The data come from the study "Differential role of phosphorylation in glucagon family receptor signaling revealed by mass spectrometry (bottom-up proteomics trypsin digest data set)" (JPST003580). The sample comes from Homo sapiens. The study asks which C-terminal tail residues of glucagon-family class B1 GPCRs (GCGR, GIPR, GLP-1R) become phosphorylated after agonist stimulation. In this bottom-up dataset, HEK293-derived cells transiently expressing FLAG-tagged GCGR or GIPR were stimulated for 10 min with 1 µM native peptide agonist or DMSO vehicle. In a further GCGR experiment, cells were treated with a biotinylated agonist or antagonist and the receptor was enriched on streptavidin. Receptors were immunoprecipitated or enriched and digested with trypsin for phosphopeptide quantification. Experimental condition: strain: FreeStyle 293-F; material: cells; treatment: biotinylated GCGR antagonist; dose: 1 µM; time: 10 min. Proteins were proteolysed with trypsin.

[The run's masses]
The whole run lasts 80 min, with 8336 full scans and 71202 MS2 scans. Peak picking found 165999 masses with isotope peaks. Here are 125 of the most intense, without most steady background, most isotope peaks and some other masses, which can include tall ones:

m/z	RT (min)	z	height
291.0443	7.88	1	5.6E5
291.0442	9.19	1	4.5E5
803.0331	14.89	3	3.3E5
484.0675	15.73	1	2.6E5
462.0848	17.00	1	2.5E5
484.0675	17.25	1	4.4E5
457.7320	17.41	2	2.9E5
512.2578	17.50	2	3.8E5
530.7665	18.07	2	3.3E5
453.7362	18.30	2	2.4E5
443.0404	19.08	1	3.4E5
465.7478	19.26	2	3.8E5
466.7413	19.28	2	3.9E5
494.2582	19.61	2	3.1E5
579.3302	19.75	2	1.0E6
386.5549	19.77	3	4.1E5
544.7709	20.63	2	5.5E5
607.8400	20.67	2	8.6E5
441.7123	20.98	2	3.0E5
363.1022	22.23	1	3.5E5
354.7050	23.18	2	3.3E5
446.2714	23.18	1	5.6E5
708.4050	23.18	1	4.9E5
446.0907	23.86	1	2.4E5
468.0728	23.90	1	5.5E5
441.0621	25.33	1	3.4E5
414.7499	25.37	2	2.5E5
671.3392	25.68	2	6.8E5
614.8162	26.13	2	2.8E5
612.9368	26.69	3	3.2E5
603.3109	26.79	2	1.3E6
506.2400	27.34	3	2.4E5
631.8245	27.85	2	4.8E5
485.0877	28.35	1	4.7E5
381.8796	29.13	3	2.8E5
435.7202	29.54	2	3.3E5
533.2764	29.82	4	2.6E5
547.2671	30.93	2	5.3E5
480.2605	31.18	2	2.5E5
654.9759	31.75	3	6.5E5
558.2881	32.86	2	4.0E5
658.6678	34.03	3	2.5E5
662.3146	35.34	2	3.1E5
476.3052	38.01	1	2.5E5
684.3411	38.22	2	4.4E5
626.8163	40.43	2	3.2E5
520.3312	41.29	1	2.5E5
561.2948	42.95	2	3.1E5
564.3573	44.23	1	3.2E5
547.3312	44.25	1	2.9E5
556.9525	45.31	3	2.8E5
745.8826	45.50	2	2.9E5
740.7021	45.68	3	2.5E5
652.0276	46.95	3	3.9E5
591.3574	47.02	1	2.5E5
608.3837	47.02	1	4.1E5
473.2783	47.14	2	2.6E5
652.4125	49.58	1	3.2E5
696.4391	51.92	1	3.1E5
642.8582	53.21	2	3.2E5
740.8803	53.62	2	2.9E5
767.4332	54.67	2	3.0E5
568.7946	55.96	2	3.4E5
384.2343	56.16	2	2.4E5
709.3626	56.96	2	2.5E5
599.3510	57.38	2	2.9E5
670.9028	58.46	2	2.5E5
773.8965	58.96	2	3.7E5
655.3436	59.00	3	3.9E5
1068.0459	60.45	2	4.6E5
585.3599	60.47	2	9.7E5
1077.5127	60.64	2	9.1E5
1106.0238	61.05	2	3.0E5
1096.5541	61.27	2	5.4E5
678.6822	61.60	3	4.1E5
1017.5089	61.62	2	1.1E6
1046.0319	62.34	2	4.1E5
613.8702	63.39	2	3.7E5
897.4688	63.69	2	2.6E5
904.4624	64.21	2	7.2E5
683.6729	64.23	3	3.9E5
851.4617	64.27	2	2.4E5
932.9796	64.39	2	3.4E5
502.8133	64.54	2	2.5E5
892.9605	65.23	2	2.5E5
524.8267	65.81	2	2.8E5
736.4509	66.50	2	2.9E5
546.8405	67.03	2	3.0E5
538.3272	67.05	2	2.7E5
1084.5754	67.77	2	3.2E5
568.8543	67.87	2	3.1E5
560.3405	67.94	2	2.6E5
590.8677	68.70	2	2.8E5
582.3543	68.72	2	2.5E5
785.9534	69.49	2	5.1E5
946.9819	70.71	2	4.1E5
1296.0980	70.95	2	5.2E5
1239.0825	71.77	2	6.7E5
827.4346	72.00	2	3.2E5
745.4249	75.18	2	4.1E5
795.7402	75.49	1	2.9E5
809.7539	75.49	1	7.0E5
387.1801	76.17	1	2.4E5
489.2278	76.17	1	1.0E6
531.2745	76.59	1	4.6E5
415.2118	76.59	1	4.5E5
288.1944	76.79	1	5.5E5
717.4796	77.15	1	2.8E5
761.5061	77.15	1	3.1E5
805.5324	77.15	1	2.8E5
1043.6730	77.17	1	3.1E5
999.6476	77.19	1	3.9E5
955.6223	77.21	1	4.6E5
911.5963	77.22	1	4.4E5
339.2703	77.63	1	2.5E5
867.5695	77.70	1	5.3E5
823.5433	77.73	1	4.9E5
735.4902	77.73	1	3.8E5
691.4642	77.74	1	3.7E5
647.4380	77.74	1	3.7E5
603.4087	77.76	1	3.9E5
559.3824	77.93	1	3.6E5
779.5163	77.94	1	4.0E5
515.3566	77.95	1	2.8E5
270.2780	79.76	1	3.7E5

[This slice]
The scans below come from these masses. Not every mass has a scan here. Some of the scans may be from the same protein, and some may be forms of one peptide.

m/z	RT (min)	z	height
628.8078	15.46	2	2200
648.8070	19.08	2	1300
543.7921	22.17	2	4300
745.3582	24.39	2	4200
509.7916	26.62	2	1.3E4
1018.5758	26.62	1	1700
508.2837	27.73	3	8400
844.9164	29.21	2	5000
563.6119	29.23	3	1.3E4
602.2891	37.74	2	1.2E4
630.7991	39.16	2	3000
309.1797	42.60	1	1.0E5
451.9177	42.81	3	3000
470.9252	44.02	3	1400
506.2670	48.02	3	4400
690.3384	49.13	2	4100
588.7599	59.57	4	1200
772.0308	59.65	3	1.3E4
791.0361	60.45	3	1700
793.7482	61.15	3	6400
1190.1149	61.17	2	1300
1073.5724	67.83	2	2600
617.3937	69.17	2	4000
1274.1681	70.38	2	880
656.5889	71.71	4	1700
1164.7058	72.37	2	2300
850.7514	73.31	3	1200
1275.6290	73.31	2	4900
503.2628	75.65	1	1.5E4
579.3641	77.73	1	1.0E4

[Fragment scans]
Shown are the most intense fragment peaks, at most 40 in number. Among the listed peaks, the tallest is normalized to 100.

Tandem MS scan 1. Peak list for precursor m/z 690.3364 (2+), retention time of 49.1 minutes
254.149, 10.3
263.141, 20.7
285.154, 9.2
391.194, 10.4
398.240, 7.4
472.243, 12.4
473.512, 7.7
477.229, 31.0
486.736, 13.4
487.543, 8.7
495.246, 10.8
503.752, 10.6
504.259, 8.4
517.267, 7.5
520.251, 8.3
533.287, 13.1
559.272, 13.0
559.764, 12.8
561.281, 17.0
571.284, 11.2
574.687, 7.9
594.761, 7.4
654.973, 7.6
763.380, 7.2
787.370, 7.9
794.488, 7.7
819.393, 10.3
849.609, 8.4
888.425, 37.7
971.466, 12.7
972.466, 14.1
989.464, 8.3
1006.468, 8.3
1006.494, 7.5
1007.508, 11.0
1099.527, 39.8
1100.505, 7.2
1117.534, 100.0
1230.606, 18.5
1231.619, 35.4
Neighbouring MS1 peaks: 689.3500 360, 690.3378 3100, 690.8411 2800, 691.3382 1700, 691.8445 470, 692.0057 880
Putative peptide: IFYHPETTQLM
Assignment confidence: 0.99
Ion assignments:
263.141 y2
391.194 y3
495.246 b8²⁺
533.287 a4
559.272 b9²⁺
561.281 b4
787.370 b6
819.393 y7
888.425 b7
971.466 b8-H2O
972.466 b8-H2O+i
989.464 b8
1099.527 b9-H2O
1100.505 b9-NH3
1117.534 b9
1230.606 b10

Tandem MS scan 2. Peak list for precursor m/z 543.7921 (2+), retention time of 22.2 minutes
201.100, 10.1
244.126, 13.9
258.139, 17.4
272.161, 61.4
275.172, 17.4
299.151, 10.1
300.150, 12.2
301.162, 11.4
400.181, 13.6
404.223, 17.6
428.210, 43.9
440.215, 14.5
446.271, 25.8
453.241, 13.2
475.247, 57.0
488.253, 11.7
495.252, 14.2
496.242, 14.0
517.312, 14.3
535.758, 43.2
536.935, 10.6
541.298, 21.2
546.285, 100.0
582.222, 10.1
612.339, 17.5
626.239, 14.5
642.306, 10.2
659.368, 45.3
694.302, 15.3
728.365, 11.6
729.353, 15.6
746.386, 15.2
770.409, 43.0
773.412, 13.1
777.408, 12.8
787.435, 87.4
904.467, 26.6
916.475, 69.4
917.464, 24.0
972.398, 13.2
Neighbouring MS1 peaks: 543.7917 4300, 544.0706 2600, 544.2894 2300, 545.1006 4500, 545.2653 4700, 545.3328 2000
Putative peptide: (+57.02)-LEQIAAEQK
Assignment confidence: 0.90
Ion assignments:
272.161 a2
275.172 y2
300.150 b2
400.181 int AAEQ
428.210 b3
475.247 y4
541.298 b4
546.285 y5
612.339 b5
659.368 y6
770.409 y7-NH3
787.435 y7
916.475 y8

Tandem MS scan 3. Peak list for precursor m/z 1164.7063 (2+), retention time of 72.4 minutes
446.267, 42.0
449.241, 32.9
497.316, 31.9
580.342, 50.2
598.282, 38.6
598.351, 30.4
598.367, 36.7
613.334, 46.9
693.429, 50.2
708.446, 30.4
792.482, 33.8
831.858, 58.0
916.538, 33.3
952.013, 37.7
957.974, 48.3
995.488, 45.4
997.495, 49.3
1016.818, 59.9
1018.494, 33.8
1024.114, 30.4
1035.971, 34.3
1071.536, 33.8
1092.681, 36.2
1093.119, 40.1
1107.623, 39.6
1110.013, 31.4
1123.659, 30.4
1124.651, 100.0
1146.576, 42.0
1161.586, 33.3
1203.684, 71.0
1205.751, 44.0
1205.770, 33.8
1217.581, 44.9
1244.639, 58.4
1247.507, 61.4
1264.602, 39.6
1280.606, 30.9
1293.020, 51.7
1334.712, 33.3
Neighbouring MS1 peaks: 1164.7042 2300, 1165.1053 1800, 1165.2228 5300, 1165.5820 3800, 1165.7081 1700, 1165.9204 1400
Putative peptide: (+57.02)-LLGGVTIAQGGVLPNIQAVLLPK
Assignment confidence: 0.40
Ion assignments:
497.316 b5
580.342 b6-H2O
598.351 b6
693.429 b7-H2O
916.538 y18²⁺
1092.681 y10
1123.659 b12
1205.770 y11

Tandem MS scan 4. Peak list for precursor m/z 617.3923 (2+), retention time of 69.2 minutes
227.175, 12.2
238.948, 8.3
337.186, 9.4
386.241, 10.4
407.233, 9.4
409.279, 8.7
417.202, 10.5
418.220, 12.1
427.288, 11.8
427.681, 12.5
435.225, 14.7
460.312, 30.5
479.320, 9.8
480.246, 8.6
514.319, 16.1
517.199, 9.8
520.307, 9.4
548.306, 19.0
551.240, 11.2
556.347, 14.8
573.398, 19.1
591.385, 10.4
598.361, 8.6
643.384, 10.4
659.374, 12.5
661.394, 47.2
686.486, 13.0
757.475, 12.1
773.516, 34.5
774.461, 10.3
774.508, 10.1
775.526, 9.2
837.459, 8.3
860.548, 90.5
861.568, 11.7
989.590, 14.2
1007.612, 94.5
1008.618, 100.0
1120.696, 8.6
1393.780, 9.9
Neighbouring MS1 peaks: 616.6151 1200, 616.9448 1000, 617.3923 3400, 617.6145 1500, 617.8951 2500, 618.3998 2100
Putative peptide: ILFSSLILISK
Assignment confidence: 0.99
Ion assignments:
227.175 b2
435.225 int LFSS
460.312 y4
548.306 b5
573.398 y5
643.384 b6-H2O
661.394 b6
686.486 y6
773.516 y7
860.548 y8
989.590 y9-H2O
1007.612 y9
1008.618 y9+i
1120.696 y10

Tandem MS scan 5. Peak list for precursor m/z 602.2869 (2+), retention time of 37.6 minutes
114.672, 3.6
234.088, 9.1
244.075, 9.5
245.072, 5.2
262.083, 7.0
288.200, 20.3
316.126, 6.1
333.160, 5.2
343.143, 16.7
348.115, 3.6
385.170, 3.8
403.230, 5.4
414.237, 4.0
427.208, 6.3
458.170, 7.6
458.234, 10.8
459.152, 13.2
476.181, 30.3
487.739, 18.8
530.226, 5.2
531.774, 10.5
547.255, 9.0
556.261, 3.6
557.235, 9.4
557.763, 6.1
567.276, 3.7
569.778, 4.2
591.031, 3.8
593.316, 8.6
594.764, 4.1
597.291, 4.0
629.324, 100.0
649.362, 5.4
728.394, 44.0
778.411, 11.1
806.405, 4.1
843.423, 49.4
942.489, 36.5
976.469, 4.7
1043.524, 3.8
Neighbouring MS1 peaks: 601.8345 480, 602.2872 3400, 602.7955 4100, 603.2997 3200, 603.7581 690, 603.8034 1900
Putative peptide: C(+57.02)TVDVPEDLR
Assignment confidence: 0.99
Ion assignments:
234.088 a2
244.075 b2-H2O
262.083 b2
288.200 y2
333.160 a3
343.143 b3-H2O
403.230 y3
458.170 b4-H2O
476.181 b4
557.235 b5-H2O
629.324 y5
728.394 y6
843.423 y7
942.489 y8
1043.524 y9

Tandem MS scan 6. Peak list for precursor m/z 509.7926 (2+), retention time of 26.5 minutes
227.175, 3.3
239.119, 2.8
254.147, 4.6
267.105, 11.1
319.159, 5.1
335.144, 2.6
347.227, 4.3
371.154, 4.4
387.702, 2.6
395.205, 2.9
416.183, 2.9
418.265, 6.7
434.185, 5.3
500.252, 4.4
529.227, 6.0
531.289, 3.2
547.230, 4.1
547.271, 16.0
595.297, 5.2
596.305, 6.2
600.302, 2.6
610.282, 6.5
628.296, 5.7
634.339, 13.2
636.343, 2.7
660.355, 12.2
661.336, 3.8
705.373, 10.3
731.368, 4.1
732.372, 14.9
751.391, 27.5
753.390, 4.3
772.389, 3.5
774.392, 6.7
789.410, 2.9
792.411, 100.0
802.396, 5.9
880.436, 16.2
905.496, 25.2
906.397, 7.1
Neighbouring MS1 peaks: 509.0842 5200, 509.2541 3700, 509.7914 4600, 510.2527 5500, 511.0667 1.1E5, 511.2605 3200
Putative peptide: ILSASEATVK
Assignment confidence: 0.99
Ion assignments:
227.175 b2
347.227 y3
387.702 y8-H2O²⁺
418.265 y4
634.339 y6
705.373 y7
774.392 y8-H2O
792.411 y8
905.496 y9

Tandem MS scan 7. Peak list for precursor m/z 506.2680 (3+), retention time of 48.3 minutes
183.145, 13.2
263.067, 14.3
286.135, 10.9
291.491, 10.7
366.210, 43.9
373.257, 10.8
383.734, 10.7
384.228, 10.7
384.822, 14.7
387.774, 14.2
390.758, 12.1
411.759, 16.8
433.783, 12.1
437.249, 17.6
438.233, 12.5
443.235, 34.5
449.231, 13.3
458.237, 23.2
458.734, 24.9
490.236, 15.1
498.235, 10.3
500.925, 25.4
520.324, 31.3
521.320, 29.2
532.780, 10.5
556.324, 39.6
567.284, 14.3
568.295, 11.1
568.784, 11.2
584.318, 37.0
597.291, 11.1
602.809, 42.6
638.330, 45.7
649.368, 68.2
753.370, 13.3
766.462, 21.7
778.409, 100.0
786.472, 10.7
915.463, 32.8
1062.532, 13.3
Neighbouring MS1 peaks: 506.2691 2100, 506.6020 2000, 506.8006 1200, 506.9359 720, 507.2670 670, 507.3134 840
Putative peptide: QLAAAFHEEFVVR
Assignment confidence: 0.99
Ion assignments:
366.210 b4-H2O
373.257 y3
384.228 b4
437.249 b5-H2O
438.233 b5-NH3
449.231 y7-H2O²⁺
458.237 y7²⁺
490.236 b9-H2O²⁺
520.324 y4
567.284 y9²⁺
584.318 b6-H2O
602.809 y10²⁺
638.330 y11²⁺
649.368 y5
778.409 y6
915.463 y7
1062.532 y8

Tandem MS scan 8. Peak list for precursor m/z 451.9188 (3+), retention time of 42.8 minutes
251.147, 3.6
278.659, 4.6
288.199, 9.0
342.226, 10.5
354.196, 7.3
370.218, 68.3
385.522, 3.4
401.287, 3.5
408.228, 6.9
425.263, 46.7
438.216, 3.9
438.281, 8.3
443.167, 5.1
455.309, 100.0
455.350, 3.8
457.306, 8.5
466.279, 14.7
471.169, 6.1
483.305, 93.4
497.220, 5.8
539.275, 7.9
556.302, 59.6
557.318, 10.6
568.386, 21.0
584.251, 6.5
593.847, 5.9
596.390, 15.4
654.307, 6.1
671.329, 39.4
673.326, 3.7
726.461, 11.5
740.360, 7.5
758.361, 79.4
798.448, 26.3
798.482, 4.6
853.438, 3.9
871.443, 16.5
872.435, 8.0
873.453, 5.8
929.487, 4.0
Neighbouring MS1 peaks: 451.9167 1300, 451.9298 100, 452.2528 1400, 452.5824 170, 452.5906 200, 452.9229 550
Putative peptide: RVNILSDMHLR
Assignment confidence: 0.99
Ion assignments:
278.659 y4²⁺
288.199 y2
342.226 a3
370.218 b3
408.228 y3-NH3
425.263 y3
455.309 a4
466.279 b4-NH3
471.169 int SDMH
483.305 b4
497.220 int DMHL
539.275 y4-NH3
556.302 y4
596.390 b5
654.307 y5-NH3
671.329 y5
740.360 y6-H2O
758.361 y6
798.448 b7
853.438 y7-H2O
871.443 y7
929.487 b8

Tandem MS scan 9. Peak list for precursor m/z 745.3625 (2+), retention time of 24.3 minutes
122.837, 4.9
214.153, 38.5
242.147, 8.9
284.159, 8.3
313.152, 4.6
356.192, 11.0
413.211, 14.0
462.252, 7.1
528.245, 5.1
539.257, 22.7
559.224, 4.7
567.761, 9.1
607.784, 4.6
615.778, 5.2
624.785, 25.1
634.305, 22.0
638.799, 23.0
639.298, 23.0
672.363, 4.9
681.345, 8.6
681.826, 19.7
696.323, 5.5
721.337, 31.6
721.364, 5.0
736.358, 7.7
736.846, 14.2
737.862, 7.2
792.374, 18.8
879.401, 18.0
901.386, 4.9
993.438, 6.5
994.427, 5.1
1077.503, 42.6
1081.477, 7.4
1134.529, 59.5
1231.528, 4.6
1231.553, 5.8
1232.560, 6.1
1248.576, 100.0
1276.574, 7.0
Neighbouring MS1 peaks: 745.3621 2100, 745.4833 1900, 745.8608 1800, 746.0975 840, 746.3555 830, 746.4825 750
Putative peptide: (+57.02)-AINGPTSASGDDISK
Assignment confidence: 0.55
Ion assignments:
214.153 a2
242.147 b2
356.192 b3
413.211 b4
462.252 y4
539.257 y11²⁺
567.761 y12²⁺
615.778 y13-H2O²⁺
624.785 y13²⁺
634.305 y6
721.337 y7
736.358 precursor-H2O²⁺
736.846 precursor-NH3²⁺
792.374 y8
879.401 y9
1077.503 y11
1134.529 y12
1231.553 y13-NH3
1232.560 y13-NH3+i
1248.576 y13

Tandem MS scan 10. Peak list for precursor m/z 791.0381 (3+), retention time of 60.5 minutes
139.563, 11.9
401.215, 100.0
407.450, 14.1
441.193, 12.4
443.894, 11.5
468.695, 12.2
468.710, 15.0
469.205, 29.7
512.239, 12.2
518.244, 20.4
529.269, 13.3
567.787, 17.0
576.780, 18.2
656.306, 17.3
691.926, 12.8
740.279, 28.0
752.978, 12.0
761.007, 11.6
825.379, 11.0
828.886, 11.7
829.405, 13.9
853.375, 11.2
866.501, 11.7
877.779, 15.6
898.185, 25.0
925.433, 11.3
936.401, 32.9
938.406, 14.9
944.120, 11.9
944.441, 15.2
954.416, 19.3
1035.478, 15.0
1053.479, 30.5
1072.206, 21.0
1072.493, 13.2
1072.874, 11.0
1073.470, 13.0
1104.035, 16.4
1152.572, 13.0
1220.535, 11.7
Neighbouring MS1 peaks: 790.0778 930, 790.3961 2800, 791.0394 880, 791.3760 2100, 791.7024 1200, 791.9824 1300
Putative peptide: DVH(+57.02)EDSLTVVFENNWQPER
Assignment confidence: 0.30
Other contenders: (+57.02)-DVHEDSLTVVFENNWQPER - 0.15; DVHED(+57.02)SLTVVFENNWQPER - 0.05; D(+57.02)VHEDSLTVVFENNWQPER - 0.05
The fragments leave the site open.
Ion assignments, assuming the first:
401.215 y3
468.710 b8-H2O²⁺
512.239 y4-NH3
518.244 b9-H2O²⁺
529.269 y4
576.780 b10²⁺
740.279 b6
825.379 a7
828.886 b14²⁺
829.405 y6
853.375 b7
925.433 y7-H2O
936.401 b8-H2O
954.416 b8
1035.478 b9-H2O
1053.479 b9
1072.493 y8
1152.572 b10

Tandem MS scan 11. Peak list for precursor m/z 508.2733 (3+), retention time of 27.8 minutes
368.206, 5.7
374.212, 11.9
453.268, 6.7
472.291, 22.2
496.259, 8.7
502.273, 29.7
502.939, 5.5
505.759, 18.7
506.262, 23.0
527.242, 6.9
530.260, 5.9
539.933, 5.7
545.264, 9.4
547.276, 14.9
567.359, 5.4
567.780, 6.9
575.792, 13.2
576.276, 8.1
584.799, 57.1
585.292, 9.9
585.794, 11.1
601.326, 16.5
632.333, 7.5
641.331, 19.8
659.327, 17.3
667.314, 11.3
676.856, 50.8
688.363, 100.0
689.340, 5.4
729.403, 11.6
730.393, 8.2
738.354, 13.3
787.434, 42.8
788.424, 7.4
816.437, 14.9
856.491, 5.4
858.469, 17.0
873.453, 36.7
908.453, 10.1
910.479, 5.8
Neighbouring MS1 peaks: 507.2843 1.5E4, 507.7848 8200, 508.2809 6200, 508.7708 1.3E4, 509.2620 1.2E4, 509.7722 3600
Putative peptide: GLAIGTHGSNIQQAR
Assignment confidence: 0.99
Ion assignments:
374.212 y3
502.273 y4
505.759 y9²⁺
506.262 y9²⁺+i
547.276 y10-H2O²⁺
575.792 y11-H2O²⁺
576.276 y11-NH3²⁺
584.799 y11²⁺
632.333 y12-H2O²⁺
641.331 y12²⁺
676.856 y13²⁺
729.403 y6
816.437 y7
873.453 y8
908.453 b10

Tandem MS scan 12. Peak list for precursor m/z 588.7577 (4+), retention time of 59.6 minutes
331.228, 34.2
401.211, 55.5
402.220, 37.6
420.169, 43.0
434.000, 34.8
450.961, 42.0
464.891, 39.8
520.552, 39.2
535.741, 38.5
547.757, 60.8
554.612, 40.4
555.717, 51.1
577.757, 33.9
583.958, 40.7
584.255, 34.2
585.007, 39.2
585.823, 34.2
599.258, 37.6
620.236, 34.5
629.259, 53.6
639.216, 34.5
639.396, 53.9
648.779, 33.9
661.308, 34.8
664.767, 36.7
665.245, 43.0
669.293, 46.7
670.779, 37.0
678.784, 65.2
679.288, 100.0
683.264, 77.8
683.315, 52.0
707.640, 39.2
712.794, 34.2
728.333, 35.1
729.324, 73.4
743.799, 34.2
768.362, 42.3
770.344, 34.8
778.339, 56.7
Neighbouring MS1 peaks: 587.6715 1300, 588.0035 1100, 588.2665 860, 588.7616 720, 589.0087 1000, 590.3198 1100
Putative peptide: DVHEDSLTVVFENNWQPER with a calcium ion in place of two protons (+37.947 Da) (unlocalised)
Assignment confidence: 0.40
Ion assignments:
401.211 y3
555.717 y8²⁺
584.255 precursor-H2O⁴⁺
620.236 y9-H2O²⁺
629.259 y9²⁺
665.245 b6-H2O
678.784 y10²⁺
679.288 y10²⁺+i
683.264 b6
728.333 y11²⁺
770.344 y12-NH3²⁺
778.339 b7-H2O

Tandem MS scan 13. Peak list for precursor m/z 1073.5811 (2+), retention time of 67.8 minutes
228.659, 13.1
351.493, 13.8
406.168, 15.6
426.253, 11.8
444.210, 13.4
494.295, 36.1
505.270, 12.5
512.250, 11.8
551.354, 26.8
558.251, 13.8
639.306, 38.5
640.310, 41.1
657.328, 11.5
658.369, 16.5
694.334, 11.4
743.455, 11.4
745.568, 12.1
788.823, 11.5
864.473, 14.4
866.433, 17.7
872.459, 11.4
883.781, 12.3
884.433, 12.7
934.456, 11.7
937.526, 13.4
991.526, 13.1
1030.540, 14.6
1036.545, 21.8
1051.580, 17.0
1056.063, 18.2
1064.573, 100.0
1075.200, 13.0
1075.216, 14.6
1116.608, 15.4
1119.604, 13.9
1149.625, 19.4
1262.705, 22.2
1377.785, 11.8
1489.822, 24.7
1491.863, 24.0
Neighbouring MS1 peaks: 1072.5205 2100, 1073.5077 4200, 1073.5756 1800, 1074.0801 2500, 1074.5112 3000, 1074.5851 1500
Putative peptide: (+57.02)-ESIGNVQVLLEYHIAYLK
Assignment confidence: 0.35
Ion assignments:
444.210 b4
494.295 y4
558.251 b5
639.306 b6-H2O
657.328 b6
866.433 b8-H2O
884.433 b8
991.526 b17-H2O²⁺
1036.545 y8
1064.573 precursor-H2O²⁺
1149.625 y9
1262.705 y10
1489.822 y12

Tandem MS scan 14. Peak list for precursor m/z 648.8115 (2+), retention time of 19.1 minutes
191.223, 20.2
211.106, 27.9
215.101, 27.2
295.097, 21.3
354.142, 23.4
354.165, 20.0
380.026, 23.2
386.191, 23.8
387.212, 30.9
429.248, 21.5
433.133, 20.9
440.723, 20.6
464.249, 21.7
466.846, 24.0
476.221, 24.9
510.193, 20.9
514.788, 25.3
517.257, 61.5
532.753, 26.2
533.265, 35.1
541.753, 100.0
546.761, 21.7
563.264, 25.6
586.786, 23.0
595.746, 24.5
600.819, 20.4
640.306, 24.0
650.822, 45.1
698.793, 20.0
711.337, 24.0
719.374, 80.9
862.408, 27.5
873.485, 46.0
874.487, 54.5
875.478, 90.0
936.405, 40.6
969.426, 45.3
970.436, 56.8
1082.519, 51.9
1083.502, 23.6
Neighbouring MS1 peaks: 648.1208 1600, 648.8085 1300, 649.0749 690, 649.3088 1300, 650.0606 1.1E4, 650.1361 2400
Putative peptide: DVIEEH(+57.02)GPSEK
Assignment confidence: 0.35
Ion assignments:
215.101 b2
510.193 int EEH(+57.02)G
517.257 y5
532.753 y9-H2O²⁺
541.753 y9²⁺
711.337 y6
969.426 y8
1082.519 y9

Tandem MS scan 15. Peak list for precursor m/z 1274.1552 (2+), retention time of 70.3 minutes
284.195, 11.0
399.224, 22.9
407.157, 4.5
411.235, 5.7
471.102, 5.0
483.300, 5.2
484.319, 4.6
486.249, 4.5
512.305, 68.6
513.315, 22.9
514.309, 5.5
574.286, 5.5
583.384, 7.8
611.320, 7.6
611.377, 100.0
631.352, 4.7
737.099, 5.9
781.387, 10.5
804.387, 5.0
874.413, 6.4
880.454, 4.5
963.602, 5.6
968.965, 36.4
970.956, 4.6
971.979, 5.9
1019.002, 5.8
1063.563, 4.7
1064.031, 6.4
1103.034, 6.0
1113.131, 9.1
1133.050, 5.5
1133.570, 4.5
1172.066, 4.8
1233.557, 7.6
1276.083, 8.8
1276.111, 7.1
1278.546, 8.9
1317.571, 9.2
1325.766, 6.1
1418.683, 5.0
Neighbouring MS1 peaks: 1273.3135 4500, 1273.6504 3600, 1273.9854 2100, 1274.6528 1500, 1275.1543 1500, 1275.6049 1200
Putative peptide: (+57.02)-ILDIVPPTFSALC(+57.02)PANPTC(+57.02)IYK
Assignment confidence: 0.40
Ion assignments:
284.195 b2
399.224 b3
512.305 b4
611.377 b5
781.387 y6
968.965 y17²⁺

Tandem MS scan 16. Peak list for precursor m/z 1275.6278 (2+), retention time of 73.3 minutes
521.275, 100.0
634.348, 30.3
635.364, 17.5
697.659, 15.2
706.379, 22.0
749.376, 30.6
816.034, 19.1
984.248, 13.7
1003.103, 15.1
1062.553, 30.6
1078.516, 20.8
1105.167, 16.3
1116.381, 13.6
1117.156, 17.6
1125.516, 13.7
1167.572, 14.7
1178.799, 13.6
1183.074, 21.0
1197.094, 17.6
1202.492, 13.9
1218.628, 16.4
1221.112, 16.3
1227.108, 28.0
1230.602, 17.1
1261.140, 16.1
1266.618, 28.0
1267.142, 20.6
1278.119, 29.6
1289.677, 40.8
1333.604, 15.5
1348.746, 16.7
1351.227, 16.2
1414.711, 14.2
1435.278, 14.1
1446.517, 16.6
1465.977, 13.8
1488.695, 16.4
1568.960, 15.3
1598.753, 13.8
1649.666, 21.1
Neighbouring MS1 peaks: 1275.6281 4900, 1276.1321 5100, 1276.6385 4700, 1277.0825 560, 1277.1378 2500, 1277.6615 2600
Putative peptide: SAC(+57.02)SLESNLEGLAGVLEADLPNYK
Assignment confidence: 0.90
Ion assignments:
521.275 y4
634.348 y5
749.376 y6
1062.553 y9
1218.628 y11
1266.618 precursor-H2O²⁺
1289.677 y12
1488.695 b15

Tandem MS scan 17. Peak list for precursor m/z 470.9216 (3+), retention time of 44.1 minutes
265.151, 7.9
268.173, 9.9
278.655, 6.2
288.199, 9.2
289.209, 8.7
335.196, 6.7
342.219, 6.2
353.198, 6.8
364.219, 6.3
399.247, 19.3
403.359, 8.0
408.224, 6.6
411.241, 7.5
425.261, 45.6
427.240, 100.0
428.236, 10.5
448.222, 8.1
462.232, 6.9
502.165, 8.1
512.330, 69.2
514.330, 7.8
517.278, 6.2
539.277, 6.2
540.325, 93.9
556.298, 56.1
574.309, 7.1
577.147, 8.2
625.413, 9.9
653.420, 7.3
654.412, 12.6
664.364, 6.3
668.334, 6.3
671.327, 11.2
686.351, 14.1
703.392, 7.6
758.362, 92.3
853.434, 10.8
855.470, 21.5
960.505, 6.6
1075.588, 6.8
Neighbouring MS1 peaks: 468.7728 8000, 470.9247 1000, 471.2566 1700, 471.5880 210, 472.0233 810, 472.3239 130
Putative peptide: (+57.02)-RVNILSDMHLR
Assignment confidence: 0.35
Ion assignments:
278.655 y4²⁺
288.199 y2
399.247 a3
425.261 y3
427.240 b3
428.236 b7²⁺
512.330 a4
539.277 y4-NH3
540.325 b4
556.298 y4
671.327 y5
758.362 y6
853.434 y7-H2O
855.470 b7

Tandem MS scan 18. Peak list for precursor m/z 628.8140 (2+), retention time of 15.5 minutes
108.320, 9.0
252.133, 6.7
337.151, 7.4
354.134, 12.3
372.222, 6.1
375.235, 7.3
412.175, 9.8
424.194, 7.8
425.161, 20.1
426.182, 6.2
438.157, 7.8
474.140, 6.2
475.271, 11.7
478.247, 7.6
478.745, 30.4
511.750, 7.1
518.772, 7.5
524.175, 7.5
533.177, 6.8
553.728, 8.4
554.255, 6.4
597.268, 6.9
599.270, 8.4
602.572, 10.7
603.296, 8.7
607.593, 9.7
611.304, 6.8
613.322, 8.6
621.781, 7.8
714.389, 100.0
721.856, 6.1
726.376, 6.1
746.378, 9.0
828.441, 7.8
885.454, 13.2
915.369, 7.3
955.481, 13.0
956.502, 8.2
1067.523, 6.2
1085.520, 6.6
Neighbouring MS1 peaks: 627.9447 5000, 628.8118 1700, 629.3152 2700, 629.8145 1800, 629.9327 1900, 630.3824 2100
Putative peptide: ATEPAADTGAQPK
Assignment confidence: 0.60
Ion assignments:
372.222 y3
478.247 y10²⁺
955.481 y10

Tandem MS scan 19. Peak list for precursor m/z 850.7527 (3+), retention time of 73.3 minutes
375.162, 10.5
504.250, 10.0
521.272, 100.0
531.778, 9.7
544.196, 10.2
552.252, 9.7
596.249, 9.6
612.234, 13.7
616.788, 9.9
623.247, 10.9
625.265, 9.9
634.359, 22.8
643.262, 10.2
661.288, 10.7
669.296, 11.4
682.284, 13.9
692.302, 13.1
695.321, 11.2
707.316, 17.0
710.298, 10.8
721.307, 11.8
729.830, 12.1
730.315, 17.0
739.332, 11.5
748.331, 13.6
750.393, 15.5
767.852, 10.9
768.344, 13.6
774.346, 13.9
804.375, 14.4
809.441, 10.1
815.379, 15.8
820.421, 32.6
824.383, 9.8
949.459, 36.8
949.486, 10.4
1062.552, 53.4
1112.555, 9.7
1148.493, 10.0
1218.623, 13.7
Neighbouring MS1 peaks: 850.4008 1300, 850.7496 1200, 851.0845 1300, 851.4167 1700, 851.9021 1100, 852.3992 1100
The same neutral mass as scan 16, in a different charge state and at about the same time. Recurring here: that scan's y4, y5, y9 and y11.
Putative peptide: SAC(+57.02)SLESNLEGLAGVLEADLPNYK
Assignment confidence: 0.90
Ion assignments:
504.250 y4-NH3
521.272 y4
531.778 y9²⁺
634.359 y5
820.421 y7
949.459 y8
1062.552 y9
1148.493 b11
1218.623 y11

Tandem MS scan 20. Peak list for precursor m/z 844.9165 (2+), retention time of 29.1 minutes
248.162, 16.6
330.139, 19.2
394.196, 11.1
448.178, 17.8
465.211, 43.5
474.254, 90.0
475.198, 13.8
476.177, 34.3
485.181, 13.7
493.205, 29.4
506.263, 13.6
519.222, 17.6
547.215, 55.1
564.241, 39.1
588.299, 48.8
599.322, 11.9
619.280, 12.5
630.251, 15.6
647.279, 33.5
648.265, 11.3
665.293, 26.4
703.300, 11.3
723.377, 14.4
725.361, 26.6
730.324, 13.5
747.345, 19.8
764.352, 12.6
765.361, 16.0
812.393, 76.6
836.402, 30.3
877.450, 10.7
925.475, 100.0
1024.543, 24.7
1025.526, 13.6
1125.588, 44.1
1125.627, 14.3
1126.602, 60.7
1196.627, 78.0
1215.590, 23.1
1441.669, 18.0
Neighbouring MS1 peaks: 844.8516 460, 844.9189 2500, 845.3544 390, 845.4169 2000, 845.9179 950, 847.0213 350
Putative peptide: ASGNYATVISHNPETK
Assignment confidence: 0.99
Ion assignments:
248.162 y2
330.139 b4
465.211 a5
474.254 y4
475.198 b5-H2O
476.177 b5-NH3
493.205 b5
547.215 b6-NH3
564.241 b6
588.299 y5
647.279 b7-H2O
648.265 b7-NH3
665.293 b7
725.361 y6
747.345 b8-NH3
764.352 b8
812.393 y7
836.402 precursor-NH3²⁺
877.450 b9
925.475 y8
1024.543 y9
1125.588 y10
1196.627 y11
1215.590 b12
1441.669 b14

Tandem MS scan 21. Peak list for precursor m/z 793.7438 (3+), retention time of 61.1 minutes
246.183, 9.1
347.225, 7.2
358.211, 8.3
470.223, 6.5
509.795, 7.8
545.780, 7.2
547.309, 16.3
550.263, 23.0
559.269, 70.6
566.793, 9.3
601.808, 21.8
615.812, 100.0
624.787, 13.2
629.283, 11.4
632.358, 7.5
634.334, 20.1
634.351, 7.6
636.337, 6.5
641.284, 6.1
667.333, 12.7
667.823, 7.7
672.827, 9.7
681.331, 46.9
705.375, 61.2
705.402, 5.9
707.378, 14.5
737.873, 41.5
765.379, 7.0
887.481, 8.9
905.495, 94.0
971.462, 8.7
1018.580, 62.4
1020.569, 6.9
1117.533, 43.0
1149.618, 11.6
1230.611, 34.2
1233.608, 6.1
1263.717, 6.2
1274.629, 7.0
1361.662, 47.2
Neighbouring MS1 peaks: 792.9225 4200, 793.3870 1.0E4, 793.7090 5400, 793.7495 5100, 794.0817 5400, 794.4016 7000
Against scan 1, this peptide measures about 999.55 Da heavier. Shared peaks include that scan's b9, b9²⁺ and b10.
Putative peptide: IFYHPETTQLMILSASEATVK
Assignment confidence: 0.90
Ion assignments:
246.183 y2
347.225 y3
509.795 y10²⁺
547.309 y5
550.263 b9-H2O²⁺
559.269 b9²⁺
566.793 y11-NH3²⁺
615.812 b10²⁺
634.334 y6
672.827 b11-NH3²⁺
681.331 b11²⁺
705.375 y7
737.873 b12²⁺
887.481 y9-H2O
905.495 y9
971.462 b8-H2O
1018.580 y10
1117.533 b9
1149.618 y11
1230.611 b10
1361.662 b11

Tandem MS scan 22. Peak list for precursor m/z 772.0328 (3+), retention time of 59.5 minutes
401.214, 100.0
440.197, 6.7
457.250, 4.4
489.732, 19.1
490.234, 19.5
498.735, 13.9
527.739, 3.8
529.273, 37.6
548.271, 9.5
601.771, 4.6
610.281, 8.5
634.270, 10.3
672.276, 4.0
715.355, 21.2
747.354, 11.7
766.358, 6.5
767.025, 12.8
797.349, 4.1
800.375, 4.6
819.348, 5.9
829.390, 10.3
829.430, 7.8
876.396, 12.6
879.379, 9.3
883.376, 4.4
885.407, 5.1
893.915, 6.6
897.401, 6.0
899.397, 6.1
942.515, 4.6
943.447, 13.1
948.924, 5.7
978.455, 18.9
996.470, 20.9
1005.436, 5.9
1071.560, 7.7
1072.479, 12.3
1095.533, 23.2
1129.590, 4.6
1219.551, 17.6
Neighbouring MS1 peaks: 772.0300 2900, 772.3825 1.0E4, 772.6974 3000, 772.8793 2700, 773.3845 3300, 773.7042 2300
Putative peptide: DVHEDSLTVVFENNWQPER
Assignment confidence: 0.99
Ion assignments:
401.214 y3
440.197 b8-H2O²⁺
489.732 b9-H2O²⁺
490.234 int VFEN
498.735 b9²⁺
527.739 y8-H2O²⁺
529.273 y4
548.271 b10²⁺
601.771 y9-NH3²⁺
610.281 y9²⁺
715.355 y5
766.358 precursor-NH3³⁺
800.375 b14²⁺
829.390 y6
879.379 b8-H2O
897.401 b8
943.447 y7
948.924 b16-NH3²⁺
978.455 b9-H2O
996.470 b9
1072.479 y8
1095.533 b10
1219.551 y9

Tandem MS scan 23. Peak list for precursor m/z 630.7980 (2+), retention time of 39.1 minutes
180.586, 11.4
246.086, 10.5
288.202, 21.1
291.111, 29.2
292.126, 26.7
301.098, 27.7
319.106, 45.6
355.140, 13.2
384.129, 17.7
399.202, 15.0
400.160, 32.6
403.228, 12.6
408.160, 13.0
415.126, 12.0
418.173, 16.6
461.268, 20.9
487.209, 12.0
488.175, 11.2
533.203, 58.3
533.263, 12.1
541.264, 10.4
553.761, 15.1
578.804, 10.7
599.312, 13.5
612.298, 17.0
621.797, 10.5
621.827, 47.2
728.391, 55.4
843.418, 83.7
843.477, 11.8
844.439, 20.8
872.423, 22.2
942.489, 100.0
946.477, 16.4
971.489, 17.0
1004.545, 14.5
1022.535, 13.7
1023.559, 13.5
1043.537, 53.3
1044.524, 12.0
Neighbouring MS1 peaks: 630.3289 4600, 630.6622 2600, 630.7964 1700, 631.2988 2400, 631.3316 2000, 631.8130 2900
Compared with scan 5, this peptide measures about 57.02 Da heavier. Shared peaks include scan 5's y2, y3, y6, y7, y8 and y9. Moved by the same mass: scan 5's b2 to 319.106, b4 to 533.203.
Putative peptide: (+57.02)-C(+57.02)TVDVPEDLR
Assignment confidence: 0.90
Ion assignments:
288.202 y2
291.111 a2
301.098 b2-H2O
319.106 b2
400.160 b3-H2O
403.228 y3
418.173 b3
533.203 b4
612.298 y5-NH3
621.797 precursor-H2O²⁺
728.391 y6
843.418 y7
942.489 y8
1043.537 y9

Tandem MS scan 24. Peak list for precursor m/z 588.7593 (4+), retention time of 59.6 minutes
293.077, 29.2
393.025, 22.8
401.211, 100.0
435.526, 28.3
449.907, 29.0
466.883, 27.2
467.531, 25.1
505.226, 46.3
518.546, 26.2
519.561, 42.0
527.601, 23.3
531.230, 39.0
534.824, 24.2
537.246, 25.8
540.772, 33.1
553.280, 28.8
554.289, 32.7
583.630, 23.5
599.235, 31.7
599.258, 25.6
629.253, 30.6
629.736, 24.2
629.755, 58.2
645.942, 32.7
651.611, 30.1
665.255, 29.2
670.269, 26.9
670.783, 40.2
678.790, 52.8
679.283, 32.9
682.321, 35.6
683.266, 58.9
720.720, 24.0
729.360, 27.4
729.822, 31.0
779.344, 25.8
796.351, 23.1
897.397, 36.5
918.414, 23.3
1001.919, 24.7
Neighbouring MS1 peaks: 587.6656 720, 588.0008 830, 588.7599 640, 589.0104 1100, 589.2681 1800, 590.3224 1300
Putative peptide: DVHEDSLTVVFENNWQPER + a calcium ion in place of two protons (+37.947 Da) (site open)
Assignment confidence: 0.40
Ion assignments:
401.211 y3
629.253 y9²⁺
665.255 b6-H2O
670.269 y10-NH3²⁺
678.790 y10²⁺
683.266 b6
796.351 b7
897.397 b8

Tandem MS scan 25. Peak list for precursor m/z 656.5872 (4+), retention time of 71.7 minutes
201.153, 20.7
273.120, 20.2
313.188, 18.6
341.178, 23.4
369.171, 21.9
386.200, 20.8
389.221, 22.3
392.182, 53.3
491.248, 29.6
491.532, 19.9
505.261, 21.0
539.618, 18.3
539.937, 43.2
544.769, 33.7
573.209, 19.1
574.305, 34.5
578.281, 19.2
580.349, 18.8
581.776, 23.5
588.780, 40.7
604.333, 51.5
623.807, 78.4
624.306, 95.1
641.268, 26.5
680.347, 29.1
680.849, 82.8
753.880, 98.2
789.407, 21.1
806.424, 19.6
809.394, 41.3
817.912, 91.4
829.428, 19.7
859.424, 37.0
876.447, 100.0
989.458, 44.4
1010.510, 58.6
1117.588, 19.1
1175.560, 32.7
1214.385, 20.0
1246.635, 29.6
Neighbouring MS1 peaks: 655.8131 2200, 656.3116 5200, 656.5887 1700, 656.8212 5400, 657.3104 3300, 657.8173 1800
Putative peptide: YDLLVSNAIQFLASVC(+57.02)ERPHYK
Assignment confidence: 0.99
Ion assignments:
273.120 int SNA
313.188 int AIQ
389.221 int IQF
392.182 b3
505.261 b4
544.769 y8²⁺
604.333 b5
623.807 y10²⁺
624.306 y10²⁺+i
680.347 y11²⁺
753.880 y12²⁺
809.394 y13-NH3²⁺
817.912 y13²⁺
829.428 y6
859.424 b8-NH3
876.447 b8
989.458 y7
1010.510 y17²⁺
1117.588 b10
1175.560 y9
1246.635 b11-H2O

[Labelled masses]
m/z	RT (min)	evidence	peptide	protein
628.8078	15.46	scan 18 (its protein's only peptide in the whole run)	ATEPAADTGAQPK (uncertain)	ZC3H4, if the peptide is right (rests on one peptide)
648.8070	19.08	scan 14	DVIEEH(+57.02)GPSEK (only a guess)	FXR1, if the peptide is right
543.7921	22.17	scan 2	(+57.02)-LEQIAAEQK	RALY
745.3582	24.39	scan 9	(+57.02)-AINGPTSASGDDISK (uncertain)	FXR1, if the peptide is right
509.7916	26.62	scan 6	ILSASEATVK	FXR1
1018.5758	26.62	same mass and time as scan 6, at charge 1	ILSASEATVK	FXR1
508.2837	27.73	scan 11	GLAIGTHGSNIQQAR	FXR1
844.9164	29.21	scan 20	ASGNYATVISHNPETK	RPL8
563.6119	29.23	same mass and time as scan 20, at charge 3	ASGNYATVISHNPETK	RPL8
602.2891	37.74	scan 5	C(+57.02)TVDVPEDLR	FXR1
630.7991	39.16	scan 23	(+57.02)-C(+57.02)TVDVPEDLR	FXR1
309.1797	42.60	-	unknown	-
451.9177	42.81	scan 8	RVNILSDMHLR	FXR1
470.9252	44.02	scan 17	(+57.02)-RVNILSDMHLR (only a guess)	FXR1, if the peptide is right
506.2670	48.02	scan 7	QLAAAFHEEFVVR	FXR1
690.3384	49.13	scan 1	IFYHPETTQLM	FXR1
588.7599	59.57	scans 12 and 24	DVHEDSLTVVFENNWQPER with a calcium ion in place of two protons (+37.947 Da) (unlocalised) (only a guess)	FXR1, if the peptide is right
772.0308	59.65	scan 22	DVHEDSLTVVFENNWQPER	FXR1
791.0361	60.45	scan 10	DVH(+57.02)EDSLTVVFENNWQPER (only a guess)	FXR1, if the peptide is right
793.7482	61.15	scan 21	IFYHPETTQLMILSASEATVK	FXR1
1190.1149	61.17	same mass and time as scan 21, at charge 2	IFYHPETTQLMILSASEATVK	FXR1
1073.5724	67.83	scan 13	(+57.02)-ESIGNVQVLLEYHIAYLK (only a guess)	FXR1, if the peptide is right
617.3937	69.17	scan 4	ILFSSLILISK	CSE1L
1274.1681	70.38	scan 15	(+57.02)-ILDIVPPTFSALC(+57.02)PANPTC(+57.02)IYK (only a guess)	NCBP1, if the peptide is right
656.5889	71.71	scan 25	YDLLVSNAIQFLASVC(+57.02)ERPHYK	CSE1L
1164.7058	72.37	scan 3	(+57.02)-LLGGVTIAQGGVLPNIQAVLLPK (only a guess)	H2AX (or a close relative), if the peptide is right
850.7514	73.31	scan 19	SAC(+57.02)SLESNLEGLAGVLEADLPNYK	NCBP1
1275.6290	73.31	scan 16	SAC(+57.02)SLESNLEGLAGVLEADLPNYK	NCBP1
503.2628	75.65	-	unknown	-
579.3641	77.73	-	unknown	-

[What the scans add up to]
- Scans 1, 5, 6, 7, 8, 11, 21, 22 and 23: 8 peptides of RNA-binding protein FXR1 (FXR1, P51114). These scans cover residues 22-40, 129-138, 159-190, 214-226 and 231-245 of its 621 residues. Scans 9, 10, 12, 13, 14, 17 and 24 may belong here too.
- Scans 4 and 25: 2 peptides of Exportin-2 (CSE1L, P55060). These scans cover residues 207-217 and 310-331 of its 971 residues.